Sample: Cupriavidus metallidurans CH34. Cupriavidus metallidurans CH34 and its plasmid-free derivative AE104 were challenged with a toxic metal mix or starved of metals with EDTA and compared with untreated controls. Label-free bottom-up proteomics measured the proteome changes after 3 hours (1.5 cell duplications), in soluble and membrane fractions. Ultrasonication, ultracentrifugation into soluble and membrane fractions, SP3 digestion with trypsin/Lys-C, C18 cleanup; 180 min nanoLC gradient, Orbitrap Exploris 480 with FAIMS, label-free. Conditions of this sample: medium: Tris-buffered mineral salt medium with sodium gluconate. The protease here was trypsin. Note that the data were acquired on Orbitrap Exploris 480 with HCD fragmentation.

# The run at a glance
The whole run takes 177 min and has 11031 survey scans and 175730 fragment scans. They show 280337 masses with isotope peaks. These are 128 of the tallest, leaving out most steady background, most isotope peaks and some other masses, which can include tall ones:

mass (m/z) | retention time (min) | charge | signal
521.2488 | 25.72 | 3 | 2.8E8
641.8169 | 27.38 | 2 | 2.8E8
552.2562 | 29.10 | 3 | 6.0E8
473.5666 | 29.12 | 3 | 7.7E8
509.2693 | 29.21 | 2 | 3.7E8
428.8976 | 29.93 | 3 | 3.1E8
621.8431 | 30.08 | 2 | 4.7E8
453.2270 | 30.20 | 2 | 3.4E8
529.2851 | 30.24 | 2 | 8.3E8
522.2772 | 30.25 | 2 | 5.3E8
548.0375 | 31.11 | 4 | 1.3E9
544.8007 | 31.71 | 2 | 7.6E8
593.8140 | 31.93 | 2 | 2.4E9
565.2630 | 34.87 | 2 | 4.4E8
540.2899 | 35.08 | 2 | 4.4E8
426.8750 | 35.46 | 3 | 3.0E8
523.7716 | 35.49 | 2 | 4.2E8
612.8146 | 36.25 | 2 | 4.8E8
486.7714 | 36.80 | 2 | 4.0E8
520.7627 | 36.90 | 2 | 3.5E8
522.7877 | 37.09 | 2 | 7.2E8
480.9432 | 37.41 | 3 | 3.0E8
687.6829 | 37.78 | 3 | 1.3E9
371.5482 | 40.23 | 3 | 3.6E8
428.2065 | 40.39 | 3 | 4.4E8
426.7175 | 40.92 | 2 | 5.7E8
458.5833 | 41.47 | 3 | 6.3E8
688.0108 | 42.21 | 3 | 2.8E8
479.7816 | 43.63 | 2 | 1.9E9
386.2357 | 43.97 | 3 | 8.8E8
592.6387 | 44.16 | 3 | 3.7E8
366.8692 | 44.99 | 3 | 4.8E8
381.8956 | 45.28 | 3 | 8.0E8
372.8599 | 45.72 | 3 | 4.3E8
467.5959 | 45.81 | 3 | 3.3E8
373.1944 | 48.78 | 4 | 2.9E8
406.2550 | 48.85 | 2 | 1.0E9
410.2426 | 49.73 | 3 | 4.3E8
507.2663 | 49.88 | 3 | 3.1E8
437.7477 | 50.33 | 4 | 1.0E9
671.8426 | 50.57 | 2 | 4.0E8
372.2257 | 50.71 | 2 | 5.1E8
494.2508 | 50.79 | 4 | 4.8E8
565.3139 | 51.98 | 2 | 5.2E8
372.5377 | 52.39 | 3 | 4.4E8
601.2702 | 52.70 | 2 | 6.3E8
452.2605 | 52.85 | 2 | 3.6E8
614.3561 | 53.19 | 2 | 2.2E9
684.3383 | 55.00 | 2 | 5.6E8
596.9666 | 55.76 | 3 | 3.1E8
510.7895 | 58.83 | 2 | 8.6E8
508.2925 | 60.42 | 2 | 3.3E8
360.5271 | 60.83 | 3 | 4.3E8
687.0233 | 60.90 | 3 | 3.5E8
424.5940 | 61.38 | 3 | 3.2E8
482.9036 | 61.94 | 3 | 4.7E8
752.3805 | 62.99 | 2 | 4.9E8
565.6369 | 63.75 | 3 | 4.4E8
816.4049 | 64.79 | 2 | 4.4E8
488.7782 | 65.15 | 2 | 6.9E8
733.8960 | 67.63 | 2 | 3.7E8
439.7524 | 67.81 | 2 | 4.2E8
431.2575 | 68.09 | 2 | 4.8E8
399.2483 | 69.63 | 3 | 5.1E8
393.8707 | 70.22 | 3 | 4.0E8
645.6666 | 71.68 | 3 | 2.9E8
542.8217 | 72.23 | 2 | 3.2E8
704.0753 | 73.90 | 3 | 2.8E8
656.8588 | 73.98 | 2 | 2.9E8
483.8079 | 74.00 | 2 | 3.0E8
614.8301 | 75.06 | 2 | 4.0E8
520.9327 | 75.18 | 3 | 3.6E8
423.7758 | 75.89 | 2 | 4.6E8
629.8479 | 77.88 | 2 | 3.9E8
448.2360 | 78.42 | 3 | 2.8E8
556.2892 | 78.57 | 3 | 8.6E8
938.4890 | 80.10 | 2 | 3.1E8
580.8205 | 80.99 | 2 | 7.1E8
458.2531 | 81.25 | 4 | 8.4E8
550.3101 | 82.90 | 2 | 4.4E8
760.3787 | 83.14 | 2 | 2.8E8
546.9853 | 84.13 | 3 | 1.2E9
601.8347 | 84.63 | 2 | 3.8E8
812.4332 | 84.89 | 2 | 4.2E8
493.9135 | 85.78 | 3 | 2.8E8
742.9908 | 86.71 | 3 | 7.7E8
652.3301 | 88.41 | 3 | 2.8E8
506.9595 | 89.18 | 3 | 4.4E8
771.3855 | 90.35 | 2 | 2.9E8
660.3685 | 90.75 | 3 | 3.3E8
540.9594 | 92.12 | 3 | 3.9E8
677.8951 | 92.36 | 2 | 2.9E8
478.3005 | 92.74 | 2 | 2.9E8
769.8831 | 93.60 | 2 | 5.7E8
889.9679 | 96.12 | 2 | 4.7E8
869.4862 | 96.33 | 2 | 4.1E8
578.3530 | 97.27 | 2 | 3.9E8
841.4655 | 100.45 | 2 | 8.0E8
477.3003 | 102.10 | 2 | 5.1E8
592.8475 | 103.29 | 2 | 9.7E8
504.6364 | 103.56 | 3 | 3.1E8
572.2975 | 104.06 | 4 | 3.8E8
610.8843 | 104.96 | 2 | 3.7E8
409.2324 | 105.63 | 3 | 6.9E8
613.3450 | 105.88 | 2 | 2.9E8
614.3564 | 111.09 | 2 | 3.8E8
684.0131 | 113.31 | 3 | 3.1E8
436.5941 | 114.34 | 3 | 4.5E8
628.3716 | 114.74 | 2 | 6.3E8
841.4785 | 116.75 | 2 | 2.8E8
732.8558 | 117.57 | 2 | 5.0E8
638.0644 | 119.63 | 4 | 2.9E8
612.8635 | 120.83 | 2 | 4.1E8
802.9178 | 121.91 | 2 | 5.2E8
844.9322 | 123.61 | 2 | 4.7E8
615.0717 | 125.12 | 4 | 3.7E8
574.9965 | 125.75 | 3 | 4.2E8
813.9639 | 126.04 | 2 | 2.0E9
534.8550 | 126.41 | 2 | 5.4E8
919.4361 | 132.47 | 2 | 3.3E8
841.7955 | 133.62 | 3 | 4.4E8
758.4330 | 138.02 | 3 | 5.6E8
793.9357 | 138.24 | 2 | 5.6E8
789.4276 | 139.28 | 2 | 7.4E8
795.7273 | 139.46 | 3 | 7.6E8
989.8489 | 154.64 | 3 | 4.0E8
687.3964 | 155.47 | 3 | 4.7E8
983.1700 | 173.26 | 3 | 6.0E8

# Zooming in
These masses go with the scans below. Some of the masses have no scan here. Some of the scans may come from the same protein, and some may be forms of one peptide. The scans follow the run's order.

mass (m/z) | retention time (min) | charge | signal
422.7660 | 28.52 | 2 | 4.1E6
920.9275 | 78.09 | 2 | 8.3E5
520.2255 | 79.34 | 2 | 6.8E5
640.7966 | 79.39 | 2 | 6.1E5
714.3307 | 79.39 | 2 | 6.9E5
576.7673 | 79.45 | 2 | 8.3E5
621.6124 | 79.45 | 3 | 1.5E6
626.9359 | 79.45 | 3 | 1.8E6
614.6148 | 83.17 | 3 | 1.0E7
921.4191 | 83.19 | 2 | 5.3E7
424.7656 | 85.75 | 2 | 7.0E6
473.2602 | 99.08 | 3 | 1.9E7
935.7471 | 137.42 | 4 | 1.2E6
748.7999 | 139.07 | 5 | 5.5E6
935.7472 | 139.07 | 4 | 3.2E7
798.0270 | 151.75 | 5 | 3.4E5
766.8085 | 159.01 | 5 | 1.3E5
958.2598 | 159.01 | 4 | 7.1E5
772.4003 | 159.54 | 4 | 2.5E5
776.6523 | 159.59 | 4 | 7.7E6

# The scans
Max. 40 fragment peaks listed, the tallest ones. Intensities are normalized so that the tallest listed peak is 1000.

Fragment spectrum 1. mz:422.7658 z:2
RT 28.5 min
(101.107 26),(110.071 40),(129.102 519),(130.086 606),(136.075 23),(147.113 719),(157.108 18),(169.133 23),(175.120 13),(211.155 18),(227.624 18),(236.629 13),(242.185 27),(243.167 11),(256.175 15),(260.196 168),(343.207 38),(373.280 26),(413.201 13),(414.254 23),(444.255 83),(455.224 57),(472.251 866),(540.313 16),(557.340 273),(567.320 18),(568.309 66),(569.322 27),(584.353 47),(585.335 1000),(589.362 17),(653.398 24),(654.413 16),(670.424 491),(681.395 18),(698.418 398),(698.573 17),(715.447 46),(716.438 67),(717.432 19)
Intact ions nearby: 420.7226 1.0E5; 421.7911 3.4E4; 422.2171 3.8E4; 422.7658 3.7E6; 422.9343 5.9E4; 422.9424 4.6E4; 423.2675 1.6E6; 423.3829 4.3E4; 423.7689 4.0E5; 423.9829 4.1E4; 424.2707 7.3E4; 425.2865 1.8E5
Proposed sequence: RVSELLK (high, 98%)
From: Periplasmic L-asparaginase II (ansB, Q1LN10)
Peak annotations:
- 147.113: y1
- 260.196: y2
- 373.280: y3
- 256.175: b2
- 343.207: b3
- 472.251: b4
- 236.629: b4 2+
- 585.335: b5
- 698.418: b6
- 129.102: y1-H2O
- 130.086: y1-NH3
- 242.185: y2-H2O
- 243.167: y2-NH3
- 455.224: b4-NH3
- 227.624: b4-H2O 2+
- 567.320: b5-H2O
- 568.309: b5-NH3
- 681.395: b6-NH3
- 444.255: a4
- 557.340: a5
- 670.424: a6
- 414.254: p-NH3 2+
- 101.107: immonium K

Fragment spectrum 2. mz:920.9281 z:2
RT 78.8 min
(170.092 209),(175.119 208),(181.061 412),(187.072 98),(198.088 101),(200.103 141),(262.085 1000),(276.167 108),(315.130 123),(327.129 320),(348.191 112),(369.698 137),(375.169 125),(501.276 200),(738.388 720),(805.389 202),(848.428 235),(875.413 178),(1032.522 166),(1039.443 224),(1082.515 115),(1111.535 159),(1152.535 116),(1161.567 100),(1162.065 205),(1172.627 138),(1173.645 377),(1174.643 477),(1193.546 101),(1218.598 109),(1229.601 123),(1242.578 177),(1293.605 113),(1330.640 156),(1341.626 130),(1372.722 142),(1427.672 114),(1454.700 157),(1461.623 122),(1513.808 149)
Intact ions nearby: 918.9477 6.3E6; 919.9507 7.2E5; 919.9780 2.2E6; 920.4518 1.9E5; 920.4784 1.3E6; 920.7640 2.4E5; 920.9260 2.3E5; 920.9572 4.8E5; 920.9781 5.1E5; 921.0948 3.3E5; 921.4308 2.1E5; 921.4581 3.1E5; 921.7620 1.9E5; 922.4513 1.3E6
Proposed sequence: GEQVFQIGSESFNNER (fairly high, 90%)
From: Periplasmic L-asparaginase II (ansB, Q1LN10)
Peak annotations:
- 175.119: y1
- 1039.443: y9
- 1152.535: y10
- 1427.672: y12
- 187.072: b2
- 315.130: b3

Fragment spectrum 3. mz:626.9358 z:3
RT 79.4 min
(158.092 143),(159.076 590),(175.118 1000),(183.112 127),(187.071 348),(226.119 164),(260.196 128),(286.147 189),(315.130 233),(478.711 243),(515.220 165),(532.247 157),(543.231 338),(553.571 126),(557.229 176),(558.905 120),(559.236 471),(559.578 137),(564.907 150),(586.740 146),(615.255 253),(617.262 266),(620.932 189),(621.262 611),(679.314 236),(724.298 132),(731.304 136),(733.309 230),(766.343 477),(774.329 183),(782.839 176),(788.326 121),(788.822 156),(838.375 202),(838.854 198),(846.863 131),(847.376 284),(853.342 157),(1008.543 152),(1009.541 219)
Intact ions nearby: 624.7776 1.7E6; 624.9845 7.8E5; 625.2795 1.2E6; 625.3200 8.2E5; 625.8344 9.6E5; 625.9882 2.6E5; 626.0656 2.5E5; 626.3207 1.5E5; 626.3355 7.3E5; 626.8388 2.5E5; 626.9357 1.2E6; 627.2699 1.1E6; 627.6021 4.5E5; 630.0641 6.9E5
Proposed sequence: GEQVFQIGSESFNNER, carrying a calcium ion in place of two protons (+37.947 Da) at an undetermined site (low, 40%)
From: Periplasmic L-asparaginase II (ansB, Q1LN10), if the peptide is right
Peak annotations:
- 175.118: y1
- 532.247: y4
- 679.314: y5
- 766.343: y6
- 733.309: y12 2+
- 782.839: y13 2+
- 846.863: y14 2+
- 187.071: b2
- 315.130: b3
- 158.092: y1-NH3
- 286.147: y2-H2O
- 515.220: y4-NH3
- 586.740: y10-H2O 2+
- 724.298: y12-H2O 2+
- 774.329: y13-NH3 2+
- 159.076: a2
- 620.932: p-H2O 3+
- 621.262: p-NH3 3+

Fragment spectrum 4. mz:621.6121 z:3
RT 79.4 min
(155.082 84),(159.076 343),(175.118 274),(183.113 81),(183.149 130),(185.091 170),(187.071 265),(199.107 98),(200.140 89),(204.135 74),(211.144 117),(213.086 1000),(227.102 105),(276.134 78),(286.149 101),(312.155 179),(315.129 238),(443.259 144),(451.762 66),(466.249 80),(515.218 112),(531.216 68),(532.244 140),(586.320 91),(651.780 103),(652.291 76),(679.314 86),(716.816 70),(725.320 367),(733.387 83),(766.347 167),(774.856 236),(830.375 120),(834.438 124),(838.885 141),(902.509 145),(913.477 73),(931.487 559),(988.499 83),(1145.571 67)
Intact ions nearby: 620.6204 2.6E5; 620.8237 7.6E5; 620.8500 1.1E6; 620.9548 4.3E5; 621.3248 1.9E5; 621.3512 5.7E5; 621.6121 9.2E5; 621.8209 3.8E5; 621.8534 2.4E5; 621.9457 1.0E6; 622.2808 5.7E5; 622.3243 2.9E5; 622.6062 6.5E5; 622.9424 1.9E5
Against scan 2, the neutral mass is about 21.97 Da heavier. The peaks in common include that scan's b2, b3 and y1.
Proposed sequence: GEQVFQIGSESFNNER plus a sodium ion in place of a proton (+21.982 Da), site not determined (fairly high, 90%)
From: Periplasmic L-asparaginase II (ansB, Q1LN10)
Peak annotations:
- 175.118: y1
- 532.244: y4
- 679.314: y5
- 766.347: y6
- 531.216: y9 2+
- 725.320: y12 2+
- 774.856: y13 2+
- 838.885: y14 2+
- 187.071: b2
- 315.129: b3
- 286.149: y2-H2O
- 515.218: y4-NH3
- 830.375: y14-NH3 2+
- 159.076: a2
- 276.134: internal FQ

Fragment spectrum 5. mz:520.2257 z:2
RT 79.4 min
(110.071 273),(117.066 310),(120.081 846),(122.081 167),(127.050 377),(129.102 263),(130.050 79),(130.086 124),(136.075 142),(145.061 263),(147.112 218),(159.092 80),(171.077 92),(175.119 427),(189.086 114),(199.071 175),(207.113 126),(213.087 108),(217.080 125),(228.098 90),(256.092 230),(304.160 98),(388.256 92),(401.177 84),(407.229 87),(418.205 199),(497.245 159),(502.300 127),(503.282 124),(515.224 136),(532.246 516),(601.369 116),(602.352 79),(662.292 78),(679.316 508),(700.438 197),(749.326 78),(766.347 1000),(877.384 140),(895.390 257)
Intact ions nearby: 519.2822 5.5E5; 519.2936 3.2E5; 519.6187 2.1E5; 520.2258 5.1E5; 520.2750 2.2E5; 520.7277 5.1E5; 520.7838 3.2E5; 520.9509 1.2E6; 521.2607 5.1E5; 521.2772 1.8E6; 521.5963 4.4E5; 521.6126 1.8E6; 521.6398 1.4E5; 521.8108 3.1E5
Against scan 4, this peptide measures about 823.38 Da lighter. Shared peaks include scan 4's y1, y4, y5 and y6.
Proposed sequence: GSESFNNER (high, 99%)
From: Periplasmic L-asparaginase II (ansB, Q1LN10)
Peak annotations:
- 175.119: y1
- 304.160: y2
- 418.205: y3
- 532.246: y4
- 679.316: y5
- 766.347: y6
- 895.390: y7
- 145.061: b2
- 401.177: y3-NH3
- 515.224: y4-NH3
- 662.292: y5-NH3
- 749.326: y6-NH3
- 877.384: y7-H2O
- 127.050: b2-H2O
- 256.092: b3-H2O
- 117.066: a2
- 189.086: internal SE-CO
- 199.071: internal SE-H2O
- 217.080: internal SE
- 120.081: immonium F

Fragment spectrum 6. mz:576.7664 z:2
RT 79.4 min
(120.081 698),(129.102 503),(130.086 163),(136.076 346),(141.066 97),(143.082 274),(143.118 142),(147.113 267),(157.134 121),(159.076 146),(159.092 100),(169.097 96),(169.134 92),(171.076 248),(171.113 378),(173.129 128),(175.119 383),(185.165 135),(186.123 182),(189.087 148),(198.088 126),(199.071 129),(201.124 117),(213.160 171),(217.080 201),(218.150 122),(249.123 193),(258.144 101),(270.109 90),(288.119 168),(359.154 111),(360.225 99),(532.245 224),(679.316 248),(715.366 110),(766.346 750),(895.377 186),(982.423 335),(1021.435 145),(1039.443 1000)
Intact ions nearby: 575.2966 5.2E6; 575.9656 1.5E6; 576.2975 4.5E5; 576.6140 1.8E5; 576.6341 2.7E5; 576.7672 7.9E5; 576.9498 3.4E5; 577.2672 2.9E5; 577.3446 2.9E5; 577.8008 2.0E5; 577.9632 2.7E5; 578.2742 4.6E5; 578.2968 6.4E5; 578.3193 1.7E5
Compared with scan 5, this peptide measures about 113.08 Da heavier. Recurring here: scan 5's y1, y4, y5 and y6. Moved by the same mass: scan 5's b2 to 258.144 (b3 here).
Proposed sequence: IGSESFNNER (high, 99%)
From: Periplasmic L-asparaginase II (ansB, Q1LN10)
Peak annotations:
- 175.119: y1
- 532.245: y4
- 679.316: y5
- 766.346: y6
- 982.423: y8
- 1039.443: y9
- 171.113: b2
- 258.144: b3
- 1021.435: y9-H2O
- 143.118: a2
- 189.087: internal SE-CO
- 199.071: internal SE-H2O
- 217.080: internal SE
- 120.081: immonium F

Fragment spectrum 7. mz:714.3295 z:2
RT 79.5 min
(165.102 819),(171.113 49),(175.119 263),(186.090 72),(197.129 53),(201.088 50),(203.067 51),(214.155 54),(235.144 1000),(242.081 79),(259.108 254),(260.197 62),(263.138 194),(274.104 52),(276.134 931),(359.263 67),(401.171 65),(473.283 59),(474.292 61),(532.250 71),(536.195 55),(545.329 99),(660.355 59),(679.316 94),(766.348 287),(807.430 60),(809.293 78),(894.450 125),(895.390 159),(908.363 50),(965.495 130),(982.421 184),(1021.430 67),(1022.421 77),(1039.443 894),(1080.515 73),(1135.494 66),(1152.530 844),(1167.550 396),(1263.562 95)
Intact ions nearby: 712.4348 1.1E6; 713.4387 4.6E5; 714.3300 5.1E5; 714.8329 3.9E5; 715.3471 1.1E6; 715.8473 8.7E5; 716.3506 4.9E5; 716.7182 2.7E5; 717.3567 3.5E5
Against scan 6, the neutral mass is about 275.13 Da heavier. The peaks in common include that scan's y1, y4, y5, y6, y8 and y9.
Proposed sequence: FQIGSESFNNER (high, 99%)
From: Periplasmic L-asparaginase II (ansB, Q1LN10)
Peak annotations:
- 175.119: y1
- 532.250: y4
- 679.316: y5
- 766.348: y6
- 895.390: y7
- 982.421: y8
- 1039.443: y9
- 1152.530: y10
- 276.134: b2
- 1021.430: y9-H2O
- 1022.421: y9-NH3
- 1135.494: y10-NH3
- 1263.562: y11-NH3
- 259.108: b2-NH3
- 171.113: internal IG
- 274.104: internal GSE

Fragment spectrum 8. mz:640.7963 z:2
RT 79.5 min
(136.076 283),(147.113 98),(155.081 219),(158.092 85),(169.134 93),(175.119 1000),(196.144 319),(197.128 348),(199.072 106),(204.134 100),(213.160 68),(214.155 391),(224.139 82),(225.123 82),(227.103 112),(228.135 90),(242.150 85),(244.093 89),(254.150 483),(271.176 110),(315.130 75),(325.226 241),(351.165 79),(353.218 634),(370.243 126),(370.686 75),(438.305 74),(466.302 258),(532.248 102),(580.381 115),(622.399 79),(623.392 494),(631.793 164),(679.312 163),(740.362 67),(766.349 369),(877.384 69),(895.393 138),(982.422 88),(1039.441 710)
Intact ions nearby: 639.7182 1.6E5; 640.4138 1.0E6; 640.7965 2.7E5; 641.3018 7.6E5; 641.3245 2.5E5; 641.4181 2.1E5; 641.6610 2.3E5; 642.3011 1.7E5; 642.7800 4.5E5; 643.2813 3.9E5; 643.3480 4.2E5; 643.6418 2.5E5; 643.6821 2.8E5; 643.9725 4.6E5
Relative to scan 6, this peptide measures about 128.06 Da heavier. Recurring here: scan 6's y1, y4, y5, y6, y8 and y9.
Proposed sequence: QIGSESFNNER (high, 99%)
From: Periplasmic L-asparaginase II (ansB, Q1LN10)
Peak annotations:
- 175.119: y1
- 532.248: y4
- 679.312: y5
- 766.349: y6
- 895.393: y7
- 982.422: y8
- 1039.441: y9
- 242.150: b2
- 158.092: y1-NH3
- 877.384: y7-H2O
- 224.139: b2-H2O
- 225.123: b2-NH3
- 214.155: a2
- 271.176: a3
- 631.793: p-H2O 2+
- 244.093: internal NE

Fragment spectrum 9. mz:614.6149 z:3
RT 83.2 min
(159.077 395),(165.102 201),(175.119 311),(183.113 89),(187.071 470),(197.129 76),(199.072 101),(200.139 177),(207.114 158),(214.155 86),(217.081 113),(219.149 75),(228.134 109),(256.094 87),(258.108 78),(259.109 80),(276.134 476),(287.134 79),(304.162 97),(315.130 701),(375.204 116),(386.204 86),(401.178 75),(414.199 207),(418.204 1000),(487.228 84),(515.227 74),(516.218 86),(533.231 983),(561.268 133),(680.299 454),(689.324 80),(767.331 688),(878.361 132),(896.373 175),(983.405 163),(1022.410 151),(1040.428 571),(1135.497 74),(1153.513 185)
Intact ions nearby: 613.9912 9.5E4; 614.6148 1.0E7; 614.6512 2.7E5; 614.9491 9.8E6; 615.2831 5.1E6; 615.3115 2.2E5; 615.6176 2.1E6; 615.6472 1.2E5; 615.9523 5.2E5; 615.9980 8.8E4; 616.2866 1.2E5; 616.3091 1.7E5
Relative to scan 2, this peptide measures about 0.98 Da heavier. The peaks in common include scan 2's b2, b3 and y1. Shifted by that mass: that scan's y9 to 1040.428, y10 to 1153.513.
Proposed sequence: GEQVFQIGSESFN(deam)NER (high, 98%)
From: Periplasmic L-asparaginase II (ansB, Q1LN10)
Peak annotations:
- 175.119: y1
- 304.162: y2
- 418.204: y3
- 533.231: y4
- 680.299: y5
- 767.331: y6
- 896.373: y7
- 983.405: y8
- 1040.428: y9
- 1153.513: y10
- 187.071: b2
- 315.130: b3
- 414.199: b4
- 561.268: b5
- 689.324: b6
- 401.178: y3-NH3
- 878.361: y7-H2O
- 1022.410: y9-H2O
- 1135.497: y10-H2O
- 159.077: a2
- 287.134: a3
- 386.204: a4
- 199.072: internal SE-H2O
- 200.139: internal QV-CO
- 217.081: internal SE
- 228.134: internal QV
- 258.108: internal EQ
- 276.134: internal FQ
- 375.204: internal QVF

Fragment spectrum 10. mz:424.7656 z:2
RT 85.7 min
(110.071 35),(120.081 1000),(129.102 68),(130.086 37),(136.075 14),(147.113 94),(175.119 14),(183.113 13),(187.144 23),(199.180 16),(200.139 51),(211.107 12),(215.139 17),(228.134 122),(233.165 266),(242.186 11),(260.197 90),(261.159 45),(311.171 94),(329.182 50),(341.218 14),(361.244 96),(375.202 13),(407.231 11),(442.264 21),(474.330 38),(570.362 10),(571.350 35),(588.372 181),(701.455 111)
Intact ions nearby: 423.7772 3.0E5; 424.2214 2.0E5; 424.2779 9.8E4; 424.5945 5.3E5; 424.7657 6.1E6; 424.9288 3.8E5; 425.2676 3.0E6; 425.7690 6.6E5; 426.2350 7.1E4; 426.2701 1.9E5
Proposed sequence: FLNLTLK (high, 99%)
From: Periplasmic L-asparaginase II (ansB, Q1LN10)
Peak annotations:
- 147.113: y1
- 260.197: y2
- 361.244: y3
- 474.330: y4
- 588.372: y5
- 701.455: y6
- 261.159: b2
- 375.202: b3
- 129.102: y1-H2O
- 130.086: y1-NH3
- 242.186: y2-H2O
- 570.362: y5-H2O
- 571.350: y5-NH3
- 233.165: a2
- 187.144: internal LT-CO
- 200.139: internal LN-CO
- 215.139: internal LT
- 228.134: internal LN
- 311.171: internal NLT-H2O
- 329.182: internal NLT
- 341.218: internal LNL
- 442.264: internal LNLT
- 120.081: immonium F

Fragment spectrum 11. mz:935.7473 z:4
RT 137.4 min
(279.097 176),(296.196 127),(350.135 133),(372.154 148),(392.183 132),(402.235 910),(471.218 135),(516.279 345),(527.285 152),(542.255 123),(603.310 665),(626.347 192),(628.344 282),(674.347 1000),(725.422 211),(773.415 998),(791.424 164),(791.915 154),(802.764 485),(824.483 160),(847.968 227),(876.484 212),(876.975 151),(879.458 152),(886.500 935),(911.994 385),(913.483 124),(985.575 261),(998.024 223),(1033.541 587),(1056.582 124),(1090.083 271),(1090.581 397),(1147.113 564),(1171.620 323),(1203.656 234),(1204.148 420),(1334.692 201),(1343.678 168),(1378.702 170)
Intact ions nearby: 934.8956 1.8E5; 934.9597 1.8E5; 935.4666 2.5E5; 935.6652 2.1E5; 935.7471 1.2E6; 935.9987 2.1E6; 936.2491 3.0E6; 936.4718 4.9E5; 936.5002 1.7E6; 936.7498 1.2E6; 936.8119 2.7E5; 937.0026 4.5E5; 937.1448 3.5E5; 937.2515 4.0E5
Proposed sequence: SDKPVVVVGSMRPGTALGADGALNLYDAVLVASNPASK (high, 99%)
From: Periplasmic L-asparaginase II (ansB, Q1LN10)
Peak annotations:
- 402.235: y4
- 516.279: y5
- 603.310: y6
- 674.347: y7
- 773.415: y8
- 886.500: y9
- 985.575: y10
- 1171.620: y12
- 1334.692: y13
- 527.285: b5
- 626.347: b6
- 725.422: b7
- 824.483: b8
- 628.344: b12 2+
- 791.424: b16 2+
- 847.968: b17 2+
- 876.484: b18 2+
- 911.994: b19 2+
- 998.024: b21 2+
- 1033.541: b22 2+
- 1090.083: b23 2+
- 1147.113: b24 2+
- 1203.656: b25 2+
- 802.764: b25 3+
- 279.097: internal YD
- 296.196: internal PVV
- 350.135: internal YDA
- 392.183: internal LYD
- 1090.581: b23 2+ iso1
- 1204.148: b25 2+ iso1

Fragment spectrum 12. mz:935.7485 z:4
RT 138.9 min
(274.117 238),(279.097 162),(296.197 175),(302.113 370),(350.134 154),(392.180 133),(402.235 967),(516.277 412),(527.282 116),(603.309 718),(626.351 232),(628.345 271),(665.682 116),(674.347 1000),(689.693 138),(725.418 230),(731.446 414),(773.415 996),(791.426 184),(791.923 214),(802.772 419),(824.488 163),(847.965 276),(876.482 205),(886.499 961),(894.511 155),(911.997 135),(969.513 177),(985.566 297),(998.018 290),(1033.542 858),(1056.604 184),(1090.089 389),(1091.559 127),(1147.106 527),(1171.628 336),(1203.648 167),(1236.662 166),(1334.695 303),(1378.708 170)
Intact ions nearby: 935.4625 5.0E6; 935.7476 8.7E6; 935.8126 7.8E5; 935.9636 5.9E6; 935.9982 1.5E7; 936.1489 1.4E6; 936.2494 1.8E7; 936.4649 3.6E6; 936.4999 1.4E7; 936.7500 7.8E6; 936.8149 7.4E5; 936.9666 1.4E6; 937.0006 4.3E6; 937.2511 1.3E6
The same precursor as scan 11. Shared peaks include that scan's y5, y6, y7, y8, y9, y10, y12 and y13.
Proposed sequence: SDKPVVVVGSMRPGTALGADGALNLYDAVLVASNPASK (high, 99%)
From: Periplasmic L-asparaginase II (ansB, Q1LN10)
Peak annotations:
- 402.235: y4
- 516.277: y5
- 603.309: y6
- 674.347: y7
- 773.415: y8
- 886.499: y9
- 985.566: y10
- 1056.604: y11
- 1171.628: y12
- 1334.695: y13
- 527.282: b5
- 626.351: b6
- 725.418: b7
- 824.488: b8
- 628.345: b12 2+
- 791.426: b16 2+
- 847.965: b17 2+
- 876.482: b18 2+
- 911.997: b19 2+
- 969.513: b20 2+
- 998.018: b21 2+
- 665.682: b21 3+
- 1033.542: b22 2+
- 1090.089: b23 2+
- 1147.106: b24 2+
- 1203.648: b25 2+
- 802.772: b25 3+
- 279.097: internal YD
- 296.197: internal PVV
- 350.134: internal YDA
- 392.180: internal LYD
- 791.923: b16 2+ iso1

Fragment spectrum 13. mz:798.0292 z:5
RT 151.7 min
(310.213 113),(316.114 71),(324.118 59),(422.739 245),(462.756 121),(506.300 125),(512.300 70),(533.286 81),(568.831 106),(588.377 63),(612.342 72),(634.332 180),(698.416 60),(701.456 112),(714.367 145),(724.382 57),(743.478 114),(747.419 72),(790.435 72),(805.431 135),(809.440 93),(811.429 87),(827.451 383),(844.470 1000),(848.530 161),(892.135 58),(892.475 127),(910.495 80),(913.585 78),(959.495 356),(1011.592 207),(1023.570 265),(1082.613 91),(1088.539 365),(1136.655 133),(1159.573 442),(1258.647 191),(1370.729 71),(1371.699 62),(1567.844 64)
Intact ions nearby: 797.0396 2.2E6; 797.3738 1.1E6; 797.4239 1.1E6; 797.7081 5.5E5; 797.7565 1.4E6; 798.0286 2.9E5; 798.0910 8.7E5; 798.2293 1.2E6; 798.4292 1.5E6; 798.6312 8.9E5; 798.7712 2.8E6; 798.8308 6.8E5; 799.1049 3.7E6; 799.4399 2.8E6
Proposed sequence: RVSELLK(cam)QPDVDGIVITHGTDTIEETAYFLNLTLK (very low, 30%)
From: Periplasmic L-asparaginase II (ansB, Q1LN10), if the peptide is right
Peak annotations:
- 588.377: y5
- 701.456: y6
- 848.530: y7
- 1082.613: y9
- 698.416: b6
- 1011.592: b8
- 506.300: b8 2+
- 612.342: b10 2+
- 811.429: b22 3+
- 892.135: b24 3+
- 892.475: b24 3+ iso1

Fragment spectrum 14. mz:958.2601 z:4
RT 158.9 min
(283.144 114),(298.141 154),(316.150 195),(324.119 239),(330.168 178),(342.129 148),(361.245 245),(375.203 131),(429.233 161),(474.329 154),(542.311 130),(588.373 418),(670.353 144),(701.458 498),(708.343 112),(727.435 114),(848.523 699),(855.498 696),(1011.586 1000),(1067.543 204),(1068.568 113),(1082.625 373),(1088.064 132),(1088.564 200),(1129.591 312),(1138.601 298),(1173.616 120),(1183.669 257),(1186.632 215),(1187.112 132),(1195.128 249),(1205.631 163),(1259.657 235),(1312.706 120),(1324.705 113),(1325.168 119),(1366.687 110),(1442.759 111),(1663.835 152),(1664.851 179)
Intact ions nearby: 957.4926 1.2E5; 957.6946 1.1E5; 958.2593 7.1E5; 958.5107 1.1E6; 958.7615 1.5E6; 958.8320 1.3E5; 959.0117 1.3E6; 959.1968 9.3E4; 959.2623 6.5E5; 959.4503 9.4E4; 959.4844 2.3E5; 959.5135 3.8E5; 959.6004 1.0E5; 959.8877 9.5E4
Against scan 10, this peptide measures about 2981.49 Da heavier. Shared peaks include scan 10's y3, y4, y5 and y6.
Proposed sequence: VSELLK(cam)QPDVDGIVITHGTDTIEETAYFLNLTLK (fairly high, 90%)
From: Periplasmic L-asparaginase II (ansB, Q1LN10)
Peak annotations:
- 361.245: y3
- 474.329: y4
- 588.373: y5
- 701.458: y6
- 848.523: y7
- 1011.586: y8
- 1082.625: y9
- 1183.669: y10
- 1312.706: y11
- 316.150: b3
- 429.233: b4
- 542.311: b5
- 727.435: b6
- 855.498: b7
- 1088.064: b20 2+
- 1138.601: b21 2+
- 1195.128: b22 2+
- 1259.657: b23 2+
- 298.141: b3-H2O
- 1129.591: b21-H2O 2+
- 1186.632: b22-NH3 2+
- 330.168: internal SEL
- 375.203: internal FLN
- 1088.564: b20 2+ iso1

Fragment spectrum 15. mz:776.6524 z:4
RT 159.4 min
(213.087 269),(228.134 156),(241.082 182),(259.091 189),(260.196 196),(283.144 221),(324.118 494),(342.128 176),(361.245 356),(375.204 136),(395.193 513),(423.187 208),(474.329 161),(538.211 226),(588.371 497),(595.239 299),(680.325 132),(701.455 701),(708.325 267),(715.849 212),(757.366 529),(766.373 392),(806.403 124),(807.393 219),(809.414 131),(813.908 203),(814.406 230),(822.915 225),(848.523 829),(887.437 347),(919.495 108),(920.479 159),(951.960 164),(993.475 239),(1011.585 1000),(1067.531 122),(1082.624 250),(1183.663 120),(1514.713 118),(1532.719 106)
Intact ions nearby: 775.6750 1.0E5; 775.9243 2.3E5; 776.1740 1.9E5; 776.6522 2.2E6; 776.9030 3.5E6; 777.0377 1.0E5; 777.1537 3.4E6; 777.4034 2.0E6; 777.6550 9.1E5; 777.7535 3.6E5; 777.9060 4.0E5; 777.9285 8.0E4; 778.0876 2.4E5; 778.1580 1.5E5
Relative to scan 14, the neutral mass is about 726.43 Da lighter. Recurring here: that scan's y3, y4, y5, y6, y7, y8, y9 and y10.
Proposed sequence: QPDVDGIVITHGTDTIEETAYFLNLTLK (fairly high, 90%)
From: Periplasmic L-asparaginase II (ansB, Q1LN10)
Peak annotations:
- 260.196: y2
- 361.245: y3
- 474.329: y4
- 588.371: y5
- 701.455: y6
- 848.523: y7
- 1011.585: y8
- 1082.624: y9
- 1183.663: y10
- 324.118: b3-NH3
- 423.187: b4-NH3
- 538.211: b5-NH3
- 595.239: b6-NH3
- 708.325: b7-NH3
- 806.403: b8-H2O
- 807.393: b8-NH3
- 919.495: b9-H2O
- 920.479: b9-NH3
- 715.849: b14-H2O 2+
- 1532.719: b15-NH3
- 766.373: b15-H2O 2+
- 822.915: b16-H2O 2+
- 887.437: b17-H2O 2+
- 951.960: b18-H2O 2+
- 213.087: internal PD
- 228.134: internal LN
- 241.082: internal EE-H2O
- 259.091: internal EE
- 375.204: internal FLN

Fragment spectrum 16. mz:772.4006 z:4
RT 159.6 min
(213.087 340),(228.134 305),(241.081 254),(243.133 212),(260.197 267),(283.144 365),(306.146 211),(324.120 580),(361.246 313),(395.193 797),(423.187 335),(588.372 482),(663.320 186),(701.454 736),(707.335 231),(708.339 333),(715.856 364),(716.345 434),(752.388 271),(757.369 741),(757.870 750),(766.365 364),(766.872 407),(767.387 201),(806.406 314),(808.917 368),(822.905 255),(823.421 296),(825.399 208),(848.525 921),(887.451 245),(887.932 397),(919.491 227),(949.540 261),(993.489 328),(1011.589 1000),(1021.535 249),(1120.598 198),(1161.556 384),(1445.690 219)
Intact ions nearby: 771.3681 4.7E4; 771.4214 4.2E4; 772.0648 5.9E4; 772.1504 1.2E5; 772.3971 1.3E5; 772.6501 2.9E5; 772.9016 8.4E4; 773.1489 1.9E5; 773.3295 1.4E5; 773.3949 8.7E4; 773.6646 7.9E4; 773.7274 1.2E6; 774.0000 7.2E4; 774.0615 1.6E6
Compared with scan 15, this peptide measures about 17.01 Da lighter. Recurring here: scan 15's y2, y3, y5, y6, y7 and y8.
Proposed sequence: (pyro)-QPDVDGIVITHGTDTIEETAYFLNLTLK (fairly high, 90%)
From: Periplasmic L-asparaginase II (ansB, Q1LN10)
Peak annotations:
- 260.197: y2
- 361.246: y3
- 588.372: y5
- 701.454: y6
- 848.525: y7
- 1011.589: y8
- 324.120: b3
- 423.187: b4
- 1021.535: b10
- 716.345: b14 2+
- 766.872: b15 2+
- 823.421: b16 2+
- 887.932: b17 2+
- 707.335: b14-H2O 2+
- 757.870: b15-H2O 2+
- 395.193: a4
- 213.087: internal PD
- 228.134: internal LN
- 243.133: internal IE

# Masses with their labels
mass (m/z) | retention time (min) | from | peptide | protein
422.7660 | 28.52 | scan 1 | RVSELLK | ansB
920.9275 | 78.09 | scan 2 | GEQVFQIGSESFNNER | ansB
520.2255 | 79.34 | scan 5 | GSESFNNER | ansB
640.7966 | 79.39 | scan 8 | QIGSESFNNER | ansB
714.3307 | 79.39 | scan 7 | FQIGSESFNNER | ansB
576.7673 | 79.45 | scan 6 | IGSESFNNER | ansB
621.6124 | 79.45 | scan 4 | GEQVFQIGSESFNNER + a sodium ion in place of a proton (+21.982 Da) (site open) | ansB
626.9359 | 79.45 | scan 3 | GEQVFQIGSESFNNER plus a calcium ion in place of two protons (+37.947 Da), site not determined (only a guess) | ansB, if the peptide is right
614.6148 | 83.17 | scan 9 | GEQVFQIGSESFN(deam)NER | ansB
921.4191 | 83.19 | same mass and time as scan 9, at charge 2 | GEQVFQIGSESFN(deam)NER | ansB
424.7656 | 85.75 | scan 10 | FLNLTLK | ansB
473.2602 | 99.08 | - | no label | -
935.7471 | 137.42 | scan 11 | SDKPVVVVGSMRPGTALGADGALNLYDAVLVASNPASK | ansB
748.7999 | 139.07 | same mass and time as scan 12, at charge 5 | SDKPVVVVGSMRPGTALGADGALNLYDAVLVASNPASK | ansB
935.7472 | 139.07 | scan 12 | SDKPVVVVGSMRPGTALGADGALNLYDAVLVASNPASK | ansB
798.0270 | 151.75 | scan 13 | RVSELLK(cam)QPDVDGIVITHGTDTIEETAYFLNLTLK (only a guess) | ansB, if the peptide is right
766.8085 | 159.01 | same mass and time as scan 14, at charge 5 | VSELLK(cam)QPDVDGIVITHGTDTIEETAYFLNLTLK | ansB
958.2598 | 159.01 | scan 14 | VSELLK(cam)QPDVDGIVITHGTDTIEETAYFLNLTLK | ansB
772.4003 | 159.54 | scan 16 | (pyro)-QPDVDGIVITHGTDTIEETAYFLNLTLK | ansB
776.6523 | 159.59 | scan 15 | QPDVDGIVITHGTDTIEETAYFLNLTLK | ansB

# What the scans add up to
- Scans 1, 2, 4, 5, 6, 7, 8, 9, 10, 11, 12, 14, 15 and 16: 10 peptides of Periplasmic L-asparaginase II (ansB, Q1LN10). These scans cover residues 98-113 and 120-192 of its 375 residues. Scans 3 and 13 may belong here too.